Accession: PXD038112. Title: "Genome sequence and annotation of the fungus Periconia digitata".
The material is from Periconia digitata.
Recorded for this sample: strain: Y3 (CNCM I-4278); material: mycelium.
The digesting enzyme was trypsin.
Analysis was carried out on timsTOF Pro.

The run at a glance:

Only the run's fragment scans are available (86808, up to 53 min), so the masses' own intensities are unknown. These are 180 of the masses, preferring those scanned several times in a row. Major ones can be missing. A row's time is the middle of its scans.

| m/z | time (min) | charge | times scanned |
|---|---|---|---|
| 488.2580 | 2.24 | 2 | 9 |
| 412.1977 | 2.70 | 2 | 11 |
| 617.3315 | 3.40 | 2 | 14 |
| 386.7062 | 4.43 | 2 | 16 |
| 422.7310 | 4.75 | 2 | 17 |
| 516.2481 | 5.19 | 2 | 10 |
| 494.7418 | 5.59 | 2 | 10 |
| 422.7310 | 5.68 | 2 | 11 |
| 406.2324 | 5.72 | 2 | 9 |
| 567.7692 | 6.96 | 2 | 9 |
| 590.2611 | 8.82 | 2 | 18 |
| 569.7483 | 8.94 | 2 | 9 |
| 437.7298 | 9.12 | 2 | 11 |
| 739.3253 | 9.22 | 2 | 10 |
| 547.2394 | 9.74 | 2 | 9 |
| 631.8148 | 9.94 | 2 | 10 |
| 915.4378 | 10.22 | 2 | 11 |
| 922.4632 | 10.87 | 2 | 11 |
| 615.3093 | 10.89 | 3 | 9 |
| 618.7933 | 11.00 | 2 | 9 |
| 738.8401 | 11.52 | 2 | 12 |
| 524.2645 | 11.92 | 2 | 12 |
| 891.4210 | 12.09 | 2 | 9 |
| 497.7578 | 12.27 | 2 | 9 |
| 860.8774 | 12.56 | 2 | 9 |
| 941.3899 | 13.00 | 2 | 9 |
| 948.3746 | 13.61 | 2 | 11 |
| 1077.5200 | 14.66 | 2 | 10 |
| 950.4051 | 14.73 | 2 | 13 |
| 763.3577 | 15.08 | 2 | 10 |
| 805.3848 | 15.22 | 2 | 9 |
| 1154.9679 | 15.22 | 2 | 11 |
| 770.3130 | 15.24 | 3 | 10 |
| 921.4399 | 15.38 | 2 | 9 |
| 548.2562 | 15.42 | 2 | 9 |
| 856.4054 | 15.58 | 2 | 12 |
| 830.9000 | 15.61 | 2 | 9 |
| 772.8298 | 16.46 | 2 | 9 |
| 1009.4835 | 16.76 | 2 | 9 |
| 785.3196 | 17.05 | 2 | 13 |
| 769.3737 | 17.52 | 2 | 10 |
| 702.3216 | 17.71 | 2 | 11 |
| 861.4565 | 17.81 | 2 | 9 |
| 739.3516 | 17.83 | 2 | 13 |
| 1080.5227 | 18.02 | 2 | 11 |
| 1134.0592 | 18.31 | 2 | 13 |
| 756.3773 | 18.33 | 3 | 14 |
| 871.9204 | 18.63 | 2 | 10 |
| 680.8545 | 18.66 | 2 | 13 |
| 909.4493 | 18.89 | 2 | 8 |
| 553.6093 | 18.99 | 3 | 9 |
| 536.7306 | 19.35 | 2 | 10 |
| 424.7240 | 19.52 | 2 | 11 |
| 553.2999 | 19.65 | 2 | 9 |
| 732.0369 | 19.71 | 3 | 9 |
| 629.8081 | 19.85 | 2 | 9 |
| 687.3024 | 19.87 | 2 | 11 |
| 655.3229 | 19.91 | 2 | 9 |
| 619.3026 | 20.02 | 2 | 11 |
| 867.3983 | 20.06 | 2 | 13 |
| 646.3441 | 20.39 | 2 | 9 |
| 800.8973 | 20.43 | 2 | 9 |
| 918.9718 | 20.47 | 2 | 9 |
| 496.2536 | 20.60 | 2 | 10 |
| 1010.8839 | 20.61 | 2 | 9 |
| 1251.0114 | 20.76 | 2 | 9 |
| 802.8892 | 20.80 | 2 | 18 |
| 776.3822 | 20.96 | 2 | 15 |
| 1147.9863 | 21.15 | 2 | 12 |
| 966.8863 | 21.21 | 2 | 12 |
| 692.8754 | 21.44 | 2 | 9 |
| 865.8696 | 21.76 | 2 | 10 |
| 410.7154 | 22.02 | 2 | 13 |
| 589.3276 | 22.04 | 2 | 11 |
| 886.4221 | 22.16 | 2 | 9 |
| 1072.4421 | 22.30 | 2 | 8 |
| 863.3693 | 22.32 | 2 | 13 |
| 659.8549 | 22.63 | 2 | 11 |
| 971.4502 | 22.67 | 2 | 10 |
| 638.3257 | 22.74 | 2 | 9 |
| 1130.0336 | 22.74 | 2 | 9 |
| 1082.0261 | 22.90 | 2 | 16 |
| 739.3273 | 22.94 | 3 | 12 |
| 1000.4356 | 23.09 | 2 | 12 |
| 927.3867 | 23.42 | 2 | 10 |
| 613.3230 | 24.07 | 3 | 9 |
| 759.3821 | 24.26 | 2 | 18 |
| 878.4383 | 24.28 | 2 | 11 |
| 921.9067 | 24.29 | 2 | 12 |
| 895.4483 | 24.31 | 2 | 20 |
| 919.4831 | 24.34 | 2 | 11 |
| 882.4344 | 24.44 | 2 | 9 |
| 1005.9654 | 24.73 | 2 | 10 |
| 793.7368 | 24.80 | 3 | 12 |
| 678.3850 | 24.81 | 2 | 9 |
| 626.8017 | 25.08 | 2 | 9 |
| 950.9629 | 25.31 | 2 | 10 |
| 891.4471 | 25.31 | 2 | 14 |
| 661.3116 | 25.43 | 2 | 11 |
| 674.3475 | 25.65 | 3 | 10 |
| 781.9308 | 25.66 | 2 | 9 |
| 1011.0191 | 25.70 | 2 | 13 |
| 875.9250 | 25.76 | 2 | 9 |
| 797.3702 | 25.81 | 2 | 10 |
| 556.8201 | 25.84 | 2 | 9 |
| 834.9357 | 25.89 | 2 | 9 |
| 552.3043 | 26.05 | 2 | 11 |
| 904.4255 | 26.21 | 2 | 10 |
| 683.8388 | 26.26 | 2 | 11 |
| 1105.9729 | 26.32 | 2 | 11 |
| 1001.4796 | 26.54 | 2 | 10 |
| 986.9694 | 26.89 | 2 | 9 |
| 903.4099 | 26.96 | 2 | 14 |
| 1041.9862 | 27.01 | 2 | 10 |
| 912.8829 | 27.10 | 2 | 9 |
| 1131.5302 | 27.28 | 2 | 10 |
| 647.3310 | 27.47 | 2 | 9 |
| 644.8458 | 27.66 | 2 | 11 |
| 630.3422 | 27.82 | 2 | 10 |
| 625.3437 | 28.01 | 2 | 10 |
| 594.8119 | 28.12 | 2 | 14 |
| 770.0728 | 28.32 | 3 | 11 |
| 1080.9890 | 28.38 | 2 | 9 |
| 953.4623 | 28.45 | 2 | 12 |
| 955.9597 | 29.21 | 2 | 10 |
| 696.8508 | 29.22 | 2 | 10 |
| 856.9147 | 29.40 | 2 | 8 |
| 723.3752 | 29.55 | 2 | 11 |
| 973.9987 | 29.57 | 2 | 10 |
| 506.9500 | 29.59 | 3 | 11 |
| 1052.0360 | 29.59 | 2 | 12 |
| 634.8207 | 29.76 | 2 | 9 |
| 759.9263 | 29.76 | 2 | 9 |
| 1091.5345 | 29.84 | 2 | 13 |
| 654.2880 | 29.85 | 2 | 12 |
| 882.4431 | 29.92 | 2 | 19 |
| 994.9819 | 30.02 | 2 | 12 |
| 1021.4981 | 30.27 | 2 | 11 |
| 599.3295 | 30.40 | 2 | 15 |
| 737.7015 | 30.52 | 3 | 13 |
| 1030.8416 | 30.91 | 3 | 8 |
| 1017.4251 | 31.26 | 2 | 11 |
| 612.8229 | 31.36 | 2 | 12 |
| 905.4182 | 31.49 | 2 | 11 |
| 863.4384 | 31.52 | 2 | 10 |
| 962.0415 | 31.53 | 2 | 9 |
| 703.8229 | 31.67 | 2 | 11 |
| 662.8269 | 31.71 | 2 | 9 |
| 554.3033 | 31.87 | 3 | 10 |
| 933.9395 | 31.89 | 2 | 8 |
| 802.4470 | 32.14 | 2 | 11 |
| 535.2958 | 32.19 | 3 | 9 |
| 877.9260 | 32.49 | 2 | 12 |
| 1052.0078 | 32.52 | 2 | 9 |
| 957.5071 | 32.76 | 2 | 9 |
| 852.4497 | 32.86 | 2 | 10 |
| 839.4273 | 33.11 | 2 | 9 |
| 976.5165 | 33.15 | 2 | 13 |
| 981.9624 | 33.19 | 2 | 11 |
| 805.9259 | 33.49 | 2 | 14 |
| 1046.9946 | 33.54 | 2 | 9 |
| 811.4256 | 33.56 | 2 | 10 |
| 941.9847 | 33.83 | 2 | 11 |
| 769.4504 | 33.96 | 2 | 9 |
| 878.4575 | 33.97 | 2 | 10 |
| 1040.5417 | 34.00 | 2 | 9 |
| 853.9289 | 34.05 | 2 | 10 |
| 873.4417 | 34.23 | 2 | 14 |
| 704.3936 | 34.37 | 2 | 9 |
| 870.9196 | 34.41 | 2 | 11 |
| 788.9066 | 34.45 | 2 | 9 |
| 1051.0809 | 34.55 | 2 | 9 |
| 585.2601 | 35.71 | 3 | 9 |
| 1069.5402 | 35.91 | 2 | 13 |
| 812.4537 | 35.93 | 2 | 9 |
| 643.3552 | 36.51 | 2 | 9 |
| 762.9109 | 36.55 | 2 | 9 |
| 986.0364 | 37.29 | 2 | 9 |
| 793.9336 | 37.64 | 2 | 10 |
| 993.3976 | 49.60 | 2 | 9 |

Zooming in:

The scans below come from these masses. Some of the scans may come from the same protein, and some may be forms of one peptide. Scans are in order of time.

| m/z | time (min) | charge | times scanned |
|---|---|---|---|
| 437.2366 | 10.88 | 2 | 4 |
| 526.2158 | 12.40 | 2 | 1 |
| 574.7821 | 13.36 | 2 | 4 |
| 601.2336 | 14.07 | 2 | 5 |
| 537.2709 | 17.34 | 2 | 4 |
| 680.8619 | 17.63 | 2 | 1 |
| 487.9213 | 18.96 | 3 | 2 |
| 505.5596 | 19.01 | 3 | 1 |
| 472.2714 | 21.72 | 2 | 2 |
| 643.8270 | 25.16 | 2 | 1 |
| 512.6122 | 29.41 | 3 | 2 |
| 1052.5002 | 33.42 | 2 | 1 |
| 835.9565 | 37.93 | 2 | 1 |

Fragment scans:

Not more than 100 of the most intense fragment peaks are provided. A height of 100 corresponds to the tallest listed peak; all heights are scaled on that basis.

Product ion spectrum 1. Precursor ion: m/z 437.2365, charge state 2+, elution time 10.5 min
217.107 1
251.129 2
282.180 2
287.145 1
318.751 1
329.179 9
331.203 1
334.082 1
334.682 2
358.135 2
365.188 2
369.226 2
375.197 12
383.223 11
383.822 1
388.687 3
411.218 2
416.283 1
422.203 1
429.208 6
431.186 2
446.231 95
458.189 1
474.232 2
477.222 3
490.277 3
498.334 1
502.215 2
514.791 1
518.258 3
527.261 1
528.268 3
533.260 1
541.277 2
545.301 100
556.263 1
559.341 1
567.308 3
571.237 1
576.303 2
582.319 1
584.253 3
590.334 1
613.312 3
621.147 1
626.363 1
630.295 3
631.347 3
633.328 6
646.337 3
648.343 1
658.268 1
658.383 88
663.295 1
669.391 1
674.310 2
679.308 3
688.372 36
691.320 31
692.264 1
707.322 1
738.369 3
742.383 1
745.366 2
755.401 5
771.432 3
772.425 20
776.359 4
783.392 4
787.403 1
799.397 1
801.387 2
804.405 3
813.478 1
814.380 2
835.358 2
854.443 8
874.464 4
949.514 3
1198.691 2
Peaks accounted for: 375.197 is y3+ +AER, 446.231 is y4+ +A, 545.301 is y5+ +V, 658.383 is y6+ +L, 772.425 is y7+ +N, 329.179 is b3+ +TNL, 429.208 is y4-NH3+, 528.268 is y5-NH3+, 755.401 is y7-NH3+, 411.218 is b4-NH3+
Leading candidate: TNLVAAER
Reliability: 99%
From: V-type proton ATPase subunit C (PDIGIT_LOCUS7317, A0A9W4UE56)

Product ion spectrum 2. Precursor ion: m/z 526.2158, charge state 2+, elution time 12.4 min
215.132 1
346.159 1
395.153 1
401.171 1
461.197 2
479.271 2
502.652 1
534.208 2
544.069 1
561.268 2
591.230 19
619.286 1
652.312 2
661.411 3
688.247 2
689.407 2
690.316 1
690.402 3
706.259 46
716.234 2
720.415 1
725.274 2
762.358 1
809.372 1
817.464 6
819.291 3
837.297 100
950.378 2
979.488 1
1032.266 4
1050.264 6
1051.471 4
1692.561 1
Peaks accounted for: 534.208 is y4+, 591.230 is y5+ +G, 706.259 is y6+ +D, 837.297 is y7+ +M, 950.378 is y8+ +L, 461.197 is b4+, 401.171 is y3-H2O+, 688.247 is y6-H2O+, 819.291 is y7-H2O+
Leading candidate: TLMDGDEDR
Reliability: 99%
From: V-type proton ATPase subunit C (PDIGIT_LOCUS7317, A0A9W4UE56)

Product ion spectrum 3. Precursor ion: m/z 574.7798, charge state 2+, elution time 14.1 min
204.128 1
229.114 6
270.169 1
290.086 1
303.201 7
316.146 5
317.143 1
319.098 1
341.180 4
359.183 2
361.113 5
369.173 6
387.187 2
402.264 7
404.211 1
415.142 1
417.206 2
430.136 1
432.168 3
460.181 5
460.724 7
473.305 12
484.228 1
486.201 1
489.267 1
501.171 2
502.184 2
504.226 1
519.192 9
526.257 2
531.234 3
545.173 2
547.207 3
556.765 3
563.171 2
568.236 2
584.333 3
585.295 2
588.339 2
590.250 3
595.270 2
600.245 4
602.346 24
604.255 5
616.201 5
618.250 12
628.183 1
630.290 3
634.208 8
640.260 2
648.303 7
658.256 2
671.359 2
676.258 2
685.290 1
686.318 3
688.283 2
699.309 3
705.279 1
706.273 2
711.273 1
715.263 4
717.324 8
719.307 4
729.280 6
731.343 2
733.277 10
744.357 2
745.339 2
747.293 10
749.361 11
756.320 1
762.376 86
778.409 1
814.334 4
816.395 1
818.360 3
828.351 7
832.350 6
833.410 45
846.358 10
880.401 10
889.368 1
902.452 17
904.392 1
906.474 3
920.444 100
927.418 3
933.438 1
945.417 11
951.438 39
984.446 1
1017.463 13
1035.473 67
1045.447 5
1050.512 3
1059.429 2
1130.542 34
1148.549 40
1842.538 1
Peaks accounted for: 303.201 is y3+ +VGK, 402.264 is y4+ +V, 473.305 is y5+ +A, 602.346 is y6+ +E, 762.376 is y7+ +C[Carbamidomethyl], 833.410 is y8+ +A, 417.206 is y8++, 920.444 is y9+ +S, 460.724 is y9++, 1035.473 is y10+ +D, 229.114 is b2+ +LD, 316.146 is b3+ +S, 387.187 is b4+ +A, 547.207 is b5+ +C[Carbamidomethyl], 676.258 is b6+ +E, 747.293 is b7+ +A, 846.358 is b8+ +V, 945.417 is b9+ +V, 584.333 is y6-H2O+, 744.357 is y7-H2O+, 745.339 is y7-NH3+, 816.395 is y8-NH3+, 1017.463 is y10-H2O+, 369.173 is b4-H2O+, 658.256 is b6-H2O+, 729.280 is b7-H2O+, 828.351 is b8-H2O+, 927.418 is b9-H2O+, 984.446 is b10-H2O+, 818.360 is a8+, 1148.549 is parent+, 361.113 is internal AC[Carbamidomethyl]E, 460.181 is internal C[Carbamidomethyl]EAV
Leading candidate: LDSAC[Carbamidomethyl]EAVVGK
Reliability: 99%
From: V-type proton ATPase subunit C (PDIGIT_LOCUS7317, A0A9W4UE56)
Another precursor seems to contribute: VVAMTETGDVK, 2+, precursor 575.29. Ions: 749.361 is y7+, 880.401 is y8+, 951.438 is y9+, 1050.512 is y10+

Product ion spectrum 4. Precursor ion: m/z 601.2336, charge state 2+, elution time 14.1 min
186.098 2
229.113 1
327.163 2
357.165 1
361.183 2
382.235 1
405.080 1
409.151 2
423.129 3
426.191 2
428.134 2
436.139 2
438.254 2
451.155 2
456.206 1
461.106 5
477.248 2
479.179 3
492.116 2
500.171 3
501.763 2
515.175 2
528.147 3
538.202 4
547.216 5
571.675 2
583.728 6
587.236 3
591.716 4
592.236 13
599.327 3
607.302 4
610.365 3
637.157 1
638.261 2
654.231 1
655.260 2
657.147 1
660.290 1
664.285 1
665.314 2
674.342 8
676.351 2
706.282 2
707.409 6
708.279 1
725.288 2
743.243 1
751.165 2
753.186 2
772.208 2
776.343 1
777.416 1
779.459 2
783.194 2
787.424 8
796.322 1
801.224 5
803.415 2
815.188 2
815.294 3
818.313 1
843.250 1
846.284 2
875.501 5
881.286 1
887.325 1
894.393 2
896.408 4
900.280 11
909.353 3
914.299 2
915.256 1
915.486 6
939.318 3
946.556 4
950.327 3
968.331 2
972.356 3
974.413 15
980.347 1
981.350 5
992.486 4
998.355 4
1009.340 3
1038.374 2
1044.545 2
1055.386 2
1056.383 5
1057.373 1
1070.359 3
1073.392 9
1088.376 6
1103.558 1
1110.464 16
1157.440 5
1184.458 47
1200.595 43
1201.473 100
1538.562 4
Peaks accounted for: 655.260 is y6+, 815.294 is y7+ +C[Carbamidomethyl], 1088.376 is y10+ +DSA, 547.216 is b5+, 998.355 is b9+, 1055.386 is b10+ +G, 1070.359 is y10-H2O+, 980.347 is b9-H2O+, 592.236 is parent-H2O++, 1201.473 is parent+
Leading candidate: LDSAC[Carbamidomethyl]EAVVGK plus an iron(III) ion in place of three protons (+52.911 Da), site not determined
Reliability: 30%
Lower-ranked matches: other 70%
From: V-type proton ATPase subunit C (PDIGIT_LOCUS7317, A0A9W4UE56), if the peptide is right

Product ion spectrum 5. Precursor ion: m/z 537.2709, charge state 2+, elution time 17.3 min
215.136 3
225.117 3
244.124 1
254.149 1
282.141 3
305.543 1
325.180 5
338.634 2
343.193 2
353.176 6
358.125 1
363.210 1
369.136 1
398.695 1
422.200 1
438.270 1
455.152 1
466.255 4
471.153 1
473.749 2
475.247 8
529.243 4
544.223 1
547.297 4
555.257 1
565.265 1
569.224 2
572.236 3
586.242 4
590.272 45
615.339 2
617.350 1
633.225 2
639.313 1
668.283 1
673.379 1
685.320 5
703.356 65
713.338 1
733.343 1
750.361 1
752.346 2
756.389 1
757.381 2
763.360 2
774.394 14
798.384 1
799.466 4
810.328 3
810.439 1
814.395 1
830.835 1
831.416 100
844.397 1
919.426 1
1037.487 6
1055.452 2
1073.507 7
Peaks accounted for: 475.247 is y4+, 590.272 is y5+ +D, 703.356 is y6+ +I, 774.394 is y7+ +A, 831.416 is y8+ +G, 713.338 is b7+, 343.193 is y3-H2O+, 756.389 is y7-H2O+, 814.395 is y8-NH3+, 282.141 is b3-H2O+, 353.176 is b4-H2O+, 215.136 is a2+
Leading candidate: ELGAIDNDVK
Reliability: 99%
From: V-type proton ATPase subunit C (PDIGIT_LOCUS7317, A0A9W4UE56)

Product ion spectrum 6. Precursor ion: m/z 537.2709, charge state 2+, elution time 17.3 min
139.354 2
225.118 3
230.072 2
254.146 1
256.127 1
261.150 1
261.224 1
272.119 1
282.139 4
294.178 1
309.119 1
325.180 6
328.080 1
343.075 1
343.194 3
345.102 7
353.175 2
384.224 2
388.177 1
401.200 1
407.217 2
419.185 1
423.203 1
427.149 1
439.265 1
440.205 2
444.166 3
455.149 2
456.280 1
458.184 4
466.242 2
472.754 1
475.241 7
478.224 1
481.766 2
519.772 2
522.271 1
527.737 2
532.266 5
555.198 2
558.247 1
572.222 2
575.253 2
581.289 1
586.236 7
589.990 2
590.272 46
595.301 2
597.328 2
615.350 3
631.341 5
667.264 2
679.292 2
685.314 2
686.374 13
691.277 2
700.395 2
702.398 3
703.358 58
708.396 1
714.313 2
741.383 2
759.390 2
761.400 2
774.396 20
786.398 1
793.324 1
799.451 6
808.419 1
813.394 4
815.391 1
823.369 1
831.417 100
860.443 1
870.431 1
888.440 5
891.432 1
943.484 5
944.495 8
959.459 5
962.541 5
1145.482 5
Same precursor as scan 5 and at about the same time. Shared peaks include that scan's y5+, y6+, y7+ and y8+.
Peaks accounted for: 590.272 is y5+, 703.358 is y6+ +I, 774.396 is y7+ +A, 831.417 is y8+ +G, 944.495 is y9+ +L, 472.754 is y9++, 343.194 is y3-H2O+, 581.289 is b6-H2O+, 345.102 is internal DND, 458.184 is internal IDND
Leading candidate: ELGAIDNDVK
Reliability: 98%
From: V-type proton ATPase subunit C (PDIGIT_LOCUS7317, A0A9W4UE56)

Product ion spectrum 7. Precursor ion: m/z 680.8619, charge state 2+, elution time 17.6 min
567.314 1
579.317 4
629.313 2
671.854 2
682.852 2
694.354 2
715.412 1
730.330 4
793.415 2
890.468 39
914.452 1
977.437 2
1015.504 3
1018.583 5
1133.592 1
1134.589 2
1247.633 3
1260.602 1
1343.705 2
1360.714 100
Peaks accounted for: 579.317 is y4+, 694.354 is y5+ +D, 793.415 is y6+ +V, 890.468 is y7+ +P, 1133.592 is y9+ +DK, 1247.633 is y10+ +N, 671.854 is parent-H2O++, 1360.714 is parent+
Leading candidate: INDKPVDQYLR
Reliability: 99%
From: V-type proton ATPase subunit C (PDIGIT_LOCUS7317, A0A9W4UE56)

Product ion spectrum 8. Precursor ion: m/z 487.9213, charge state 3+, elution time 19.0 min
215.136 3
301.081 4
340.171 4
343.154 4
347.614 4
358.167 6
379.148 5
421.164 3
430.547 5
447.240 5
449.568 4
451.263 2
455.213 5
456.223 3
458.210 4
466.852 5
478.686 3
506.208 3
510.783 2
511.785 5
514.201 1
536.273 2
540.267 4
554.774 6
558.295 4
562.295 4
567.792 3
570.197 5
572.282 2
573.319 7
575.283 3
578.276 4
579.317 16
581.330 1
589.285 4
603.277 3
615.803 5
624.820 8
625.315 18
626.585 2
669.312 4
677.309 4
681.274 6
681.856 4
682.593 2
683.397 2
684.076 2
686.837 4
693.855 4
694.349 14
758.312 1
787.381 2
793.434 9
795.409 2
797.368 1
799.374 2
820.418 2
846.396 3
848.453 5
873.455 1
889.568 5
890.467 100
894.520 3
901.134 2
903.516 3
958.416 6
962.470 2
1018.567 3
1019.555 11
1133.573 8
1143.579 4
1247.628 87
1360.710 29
Against scan 7, the neutral mass is about 101.03 Da heavier. Recurring here: that scan's y4+, y5+, y7+, y9+ and y10+.
Peaks accounted for: 451.263 is y3+ +YLR, 579.317 is y4+ +Q, 694.349 is y5+ +D, 793.434 is y6+ +V, 890.467 is y7+ +P, 1018.567 is y8+ +K, 1133.573 is y9+ +D, 1247.628 is y10+ +N, 1360.710 is y11+ +I, 215.136 is b2+ +TI, 562.295 is y4-NH3+, 677.309 is y5-NH3+, 873.455 is y7-NH3+, 558.295 is y9-H2O++, 615.803 is y10-NH3++, 358.167 is internal NDK, 603.277 is internal PVDQY
Leading candidate: TINDKPVDQYLR
Reliability: 99%
From: V-type proton ATPase subunit C (PDIGIT_LOCUS7317, A0A9W4UE56)

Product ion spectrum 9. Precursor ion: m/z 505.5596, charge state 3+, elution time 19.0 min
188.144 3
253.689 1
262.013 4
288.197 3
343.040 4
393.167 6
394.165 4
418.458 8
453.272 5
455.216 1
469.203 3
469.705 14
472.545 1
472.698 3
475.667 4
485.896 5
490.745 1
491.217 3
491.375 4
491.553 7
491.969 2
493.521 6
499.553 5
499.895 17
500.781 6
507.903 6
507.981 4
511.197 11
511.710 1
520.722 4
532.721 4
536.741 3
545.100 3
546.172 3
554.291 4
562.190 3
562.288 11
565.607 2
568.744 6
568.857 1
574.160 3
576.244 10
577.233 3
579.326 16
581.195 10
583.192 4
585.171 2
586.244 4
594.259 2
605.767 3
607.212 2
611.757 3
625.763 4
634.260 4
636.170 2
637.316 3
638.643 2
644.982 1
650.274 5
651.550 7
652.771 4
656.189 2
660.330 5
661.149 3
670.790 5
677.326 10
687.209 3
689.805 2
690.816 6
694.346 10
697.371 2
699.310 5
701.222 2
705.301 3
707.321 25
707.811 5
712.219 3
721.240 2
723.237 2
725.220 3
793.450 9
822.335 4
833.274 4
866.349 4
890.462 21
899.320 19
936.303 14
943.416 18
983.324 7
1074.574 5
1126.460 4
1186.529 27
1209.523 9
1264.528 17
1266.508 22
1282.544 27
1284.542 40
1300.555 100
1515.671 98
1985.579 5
Relative to scan 8, this peptide measures about 52.91 Da heavier. Shared peaks include scan 8's y4+, y5+ and y7+. Moved by the same mass: that scan's y10+ to 1300.555.
Peaks accounted for: 579.326 is y4+, 694.346 is y5+ +D, 890.462 is y7+ +PV, 1186.529 is y9+ +D[Cation:Fe]K, 1300.555 is y10+ +N, 707.321 is y11++ +I, 532.721 is b9++, 670.790 is b11++ +YL, 562.288 is y4-NH3+, 677.326 is y5-NH3+, 500.781 is y8-H2O++, 1282.544 is y10-H2O+, 607.212 is b5-H2O+, 499.553 is parent-H2O+++, 499.895 is parent-NH3+++
Leading candidate: TINDKPVDQYLR and an iron(III) ion in place of three protons (+52.911 Da), position not fixed by the fragments
Reliability: 90%
From: V-type proton ATPase subunit C (PDIGIT_LOCUS7317, A0A9W4UE56)

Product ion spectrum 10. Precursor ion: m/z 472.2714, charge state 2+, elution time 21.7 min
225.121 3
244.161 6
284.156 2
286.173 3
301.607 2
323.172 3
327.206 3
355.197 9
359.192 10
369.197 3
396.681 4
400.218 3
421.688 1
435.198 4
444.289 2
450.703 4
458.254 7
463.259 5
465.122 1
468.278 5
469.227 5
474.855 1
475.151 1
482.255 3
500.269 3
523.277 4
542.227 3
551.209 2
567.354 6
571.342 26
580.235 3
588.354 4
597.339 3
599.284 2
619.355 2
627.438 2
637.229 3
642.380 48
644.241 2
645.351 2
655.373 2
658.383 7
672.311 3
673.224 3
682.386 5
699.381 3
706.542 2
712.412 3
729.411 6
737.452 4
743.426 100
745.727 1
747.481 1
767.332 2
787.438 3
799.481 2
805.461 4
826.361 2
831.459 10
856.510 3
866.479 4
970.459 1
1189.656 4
Peaks accounted for: 244.161 is y2+ +PK, 359.192 is y3+ +D, 458.254 is y4+ +V, 571.342 is y5+ +I, 286.173 is y5++, 642.380 is y6+ +A, 743.426 is y7+ +T, 856.510 is y8+ +L, 284.156 is b3-H2O+, 355.197 is b4-H2O+, 468.278 is b5-H2O+, 567.354 is b6-H2O+, 682.386 is b7-H2O+
Leading candidate: SLTAIVDPK
Reliability: 99%
From: V-type proton ATPase subunit C (PDIGIT_LOCUS7317, A0A9W4UE56)

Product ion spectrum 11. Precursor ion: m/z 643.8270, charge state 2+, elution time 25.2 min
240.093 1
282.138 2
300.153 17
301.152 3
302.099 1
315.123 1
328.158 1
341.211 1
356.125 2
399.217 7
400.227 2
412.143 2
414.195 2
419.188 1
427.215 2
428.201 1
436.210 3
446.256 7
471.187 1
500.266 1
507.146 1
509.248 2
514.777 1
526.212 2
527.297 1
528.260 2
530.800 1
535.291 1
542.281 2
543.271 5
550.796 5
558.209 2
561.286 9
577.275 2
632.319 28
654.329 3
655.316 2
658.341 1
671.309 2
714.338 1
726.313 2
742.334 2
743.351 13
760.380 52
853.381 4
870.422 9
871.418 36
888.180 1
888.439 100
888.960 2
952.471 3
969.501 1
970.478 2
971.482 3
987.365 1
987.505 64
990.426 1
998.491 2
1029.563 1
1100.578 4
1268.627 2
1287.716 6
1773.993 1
Peaks accounted for: 446.256 is y4+, 561.286 is y5+ +D, 632.319 is y6+ +A, 760.380 is y7+ +Q, 888.439 is y8+ +Q, 987.505 is y9+ +V, 1100.578 is y10+ +L, 550.796 is y10++, 300.153 is b3+ +DAL, 399.217 is b4+ +V, 543.271 is y5-H2O+, 743.351 is y7-NH3+, 870.422 is y8-H2O+, 871.418 is y8-NH3+, 436.210 is y8-NH3++, 969.501 is y9-H2O+, 970.478 is y9-NH3+, 542.281 is y10-NH3++, 282.138 is b3-H2O+, 328.158 is internal QQA
Leading candidate: DALVQQADDLAK
Reliability: 99%
From: V-type proton ATPase subunit C (PDIGIT_LOCUS7317, A0A9W4UE56)

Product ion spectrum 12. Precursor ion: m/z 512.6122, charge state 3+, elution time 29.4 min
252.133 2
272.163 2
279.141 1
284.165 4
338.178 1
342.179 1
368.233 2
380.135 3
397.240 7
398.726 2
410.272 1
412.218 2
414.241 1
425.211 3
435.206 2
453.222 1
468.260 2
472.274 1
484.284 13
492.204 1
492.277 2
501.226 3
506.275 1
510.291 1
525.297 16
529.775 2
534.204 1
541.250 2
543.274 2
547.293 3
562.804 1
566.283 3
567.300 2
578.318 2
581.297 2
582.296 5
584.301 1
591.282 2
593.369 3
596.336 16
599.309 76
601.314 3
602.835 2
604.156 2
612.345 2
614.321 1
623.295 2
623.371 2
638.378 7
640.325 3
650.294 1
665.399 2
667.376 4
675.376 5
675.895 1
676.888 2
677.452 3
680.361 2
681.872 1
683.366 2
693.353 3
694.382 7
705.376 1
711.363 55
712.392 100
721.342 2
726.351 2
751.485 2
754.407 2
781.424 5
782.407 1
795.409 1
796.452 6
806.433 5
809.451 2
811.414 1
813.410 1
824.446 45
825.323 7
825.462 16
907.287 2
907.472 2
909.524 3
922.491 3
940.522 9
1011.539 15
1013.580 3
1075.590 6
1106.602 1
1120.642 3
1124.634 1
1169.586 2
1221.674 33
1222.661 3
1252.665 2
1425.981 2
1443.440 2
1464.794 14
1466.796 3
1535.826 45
Peaks accounted for: 484.284 is y4+, 599.309 is y5+ +D, 712.392 is y6+ +I, 1011.539 is y9+ +ADI, 506.275 is y9++, 1124.634 is y10+ +I, 1221.674 is y11+ +P, 1464.794 is y13+ +DK, 412.218 is b4+, 525.297 is b5+ +I, 596.336 is b6+ +A, 711.363 is b7+ +D, 824.446 is b8+ +I, 1252.665 is b12+, 581.297 is y5-H2O+, 694.382 is y6-H2O+, 922.491 is y8-H2O+, 1106.602 is y10-H2O+, 602.835 is y11-NH3++, 578.318 is b6-H2O+, 693.353 is b7-H2O+, 806.433 is b8-H2O+, 683.366 is a7+, 796.452 is a8+, 1535.826 is parent+, 338.178 is internal SLH, 410.272 is internal KPIA, 510.291 is internal PIADI, 623.371 is internal PIADII
Leading candidate: ADKPIADIIDSLHK
Reliability: 99%
From: V-type proton ATPase subunit C (PDIGIT_LOCUS7317, A0A9W4UE56)

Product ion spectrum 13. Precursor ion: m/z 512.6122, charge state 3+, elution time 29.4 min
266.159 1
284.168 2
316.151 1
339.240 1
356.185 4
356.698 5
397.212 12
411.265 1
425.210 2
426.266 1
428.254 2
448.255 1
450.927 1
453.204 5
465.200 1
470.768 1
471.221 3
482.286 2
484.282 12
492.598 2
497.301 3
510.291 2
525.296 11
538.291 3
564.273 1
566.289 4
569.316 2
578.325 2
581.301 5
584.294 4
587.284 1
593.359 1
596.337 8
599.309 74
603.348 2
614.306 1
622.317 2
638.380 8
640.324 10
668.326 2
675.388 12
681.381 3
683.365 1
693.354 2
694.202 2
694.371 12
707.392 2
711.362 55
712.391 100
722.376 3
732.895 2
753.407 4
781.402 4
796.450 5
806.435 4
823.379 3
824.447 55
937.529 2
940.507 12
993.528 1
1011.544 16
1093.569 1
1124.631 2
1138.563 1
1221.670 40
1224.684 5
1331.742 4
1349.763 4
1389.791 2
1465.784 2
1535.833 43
Same precursor as scan 12 and at about the same time. Shared peaks include scan 12's b7+, b8+, y4+, y5+, y6+, y9+, y10+ and y11+.
Peaks accounted for: 284.168 is y2+ +HK, 484.282 is y4+ +SL, 599.309 is y5+ +D, 712.391 is y6+ +I, 356.698 is y6++, 940.507 is y8+ +DI, 1011.544 is y9+ +A, 1124.631 is y10+ +I, 1221.670 is y11+ +P, 1349.763 is y12+ +K, 675.388 is y12++, 732.895 is y13++ +D, 525.296 is b5+, 596.337 is b6+ +A, 711.362 is b7+ +D, 356.185 is b7++, 824.447 is b8+ +I, 937.529 is b9+ +I, 266.159 is y2-H2O+, 581.301 is y5-H2O+, 694.371 is y6-H2O+, 993.528 is y9-H2O+, 1331.742 is y12-H2O+, 578.325 is b6-H2O+, 693.354 is b7-H2O+, 806.435 is b8-H2O+, 497.301 is a5+, 683.365 is a7+, 796.450 is a8+, 1535.833 is parent+, 453.204 is internal DSLH, 510.291 is internal PIADI
Leading candidate: ADKPIADIIDSLHK
Reliability: 99%
From: V-type proton ATPase subunit C (PDIGIT_LOCUS7317, A0A9W4UE56)

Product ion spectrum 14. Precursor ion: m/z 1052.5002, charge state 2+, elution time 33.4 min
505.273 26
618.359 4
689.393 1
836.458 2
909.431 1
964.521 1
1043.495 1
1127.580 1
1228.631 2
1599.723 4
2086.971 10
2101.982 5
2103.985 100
Peaks accounted for: 505.273 is y4+, 618.359 is y5+ +I, 689.393 is y6+ +A, 836.458 is y7+ +F, 964.521 is y8+ +Q, 1127.580 is y9+ +Y, 1228.631 is y10+ +T, 1599.723 is b15+, 1043.495 is parent-H2O++, 2103.985 is parent+
Leading candidate: STVSNDNGTTYQFAIPNFK
Reliability: 90%
From: V-type proton ATPase subunit C (PDIGIT_LOCUS7317, A0A9W4UE56)

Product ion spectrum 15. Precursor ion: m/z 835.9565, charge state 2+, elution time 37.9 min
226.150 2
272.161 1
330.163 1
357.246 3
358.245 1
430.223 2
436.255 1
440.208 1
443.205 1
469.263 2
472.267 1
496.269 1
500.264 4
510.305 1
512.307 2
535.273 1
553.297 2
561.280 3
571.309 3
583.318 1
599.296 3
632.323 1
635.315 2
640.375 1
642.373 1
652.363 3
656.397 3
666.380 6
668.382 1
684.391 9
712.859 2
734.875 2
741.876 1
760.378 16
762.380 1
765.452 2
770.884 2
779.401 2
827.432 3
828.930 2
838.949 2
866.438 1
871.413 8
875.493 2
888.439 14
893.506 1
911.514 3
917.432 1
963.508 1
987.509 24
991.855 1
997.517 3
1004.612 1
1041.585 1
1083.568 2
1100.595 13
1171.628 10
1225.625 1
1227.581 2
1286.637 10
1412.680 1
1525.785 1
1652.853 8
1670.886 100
Against scan 11, the neutral mass is about 384.26 Da heavier. Recurring here: scan 11's y5+, y6+, y7+, y8+, y9+ and y10+.
Peaks accounted for: 561.280 is y5+, 632.323 is y6+ +A, 760.378 is y7+ +Q, 888.439 is y8+ +Q, 987.509 is y9+ +V, 1100.595 is y10+ +L, 1171.628 is y11+ +A, 1286.637 is y12+ +D, 779.401 is y15++ +GTL, 272.161 is b3+ +IGT, 500.264 is b5+ +LD, 571.309 is b6+ +A, 684.391 is b7+ +L, 911.514 is b9+ +VQ, 1225.625 is b12+ +QAD, 871.413 is y8-NH3+, 1083.568 is y10-NH3+, 635.315 is y12-NH3++, 770.884 is y15-NH3++, 553.297 is b6-H2O+, 666.380 is b7-H2O+, 765.452 is b8-H2O+, 893.506 is b9-H2O+, 656.397 is a7+, 827.432 is parent-NH3++, 1670.886 is parent+, 330.163 is internal TLD
Leading candidate: IGTLDALVQQADDLAK
Reliability: 90%
From: V-type proton ATPase subunit C (PDIGIT_LOCUS7317, A0A9W4UE56)

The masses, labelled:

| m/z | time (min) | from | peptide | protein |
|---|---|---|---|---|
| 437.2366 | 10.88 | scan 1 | TNLVAAER | V-type proton ATPase subunit C (A0A9W4UE56) |
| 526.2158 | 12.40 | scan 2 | TLMDGDEDR | V-type proton ATPase subunit C (A0A9W4UE56) |
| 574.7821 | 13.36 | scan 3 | LDSAC[Carbamidomethyl]EAVVGK | V-type proton ATPase subunit C (A0A9W4UE56) |
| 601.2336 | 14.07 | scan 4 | LDSAC[Carbamidomethyl]EAVVGK + an iron(III) ion in place of three protons (+52.911 Da) (site open) (only a guess) | V-type proton ATPase subunit C (A0A9W4UE56), if the peptide is right |
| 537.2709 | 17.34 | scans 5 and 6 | ELGAIDNDVK | V-type proton ATPase subunit C (A0A9W4UE56) |
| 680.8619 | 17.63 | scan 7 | INDKPVDQYLR | V-type proton ATPase subunit C (A0A9W4UE56) |
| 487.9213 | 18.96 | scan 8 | TINDKPVDQYLR | V-type proton ATPase subunit C (A0A9W4UE56) |
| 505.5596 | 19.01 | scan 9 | TINDKPVDQYLR with an iron(III) ion in place of three protons (+52.911 Da); the site is not settled | V-type proton ATPase subunit C (A0A9W4UE56) |
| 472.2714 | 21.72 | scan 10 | SLTAIVDPK | V-type proton ATPase subunit C (A0A9W4UE56) |
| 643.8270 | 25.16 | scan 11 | DALVQQADDLAK | V-type proton ATPase subunit C (A0A9W4UE56) |
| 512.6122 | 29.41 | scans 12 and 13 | ADKPIADIIDSLHK | V-type proton ATPase subunit C (A0A9W4UE56) |
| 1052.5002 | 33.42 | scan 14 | STVSNDNGTTYQFAIPNFK | V-type proton ATPase subunit C (A0A9W4UE56) |
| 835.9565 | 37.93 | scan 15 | IGTLDALVQQADDLAK | V-type proton ATPase subunit C (A0A9W4UE56) |

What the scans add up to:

- Scans 1, 2, 3, 5, 6, 7, 8, 9, 10, 11, 12, 13, 14 and 15: 11 peptides of V-type proton ATPase subunit C (PDIGIT_LOCUS7317, A0A9W4UE56). These scans cover residues 31-76, 83-91, 97-108, 119-142, 153-160 and 170-178 of its 392 residues. Scan 4 may belong here too.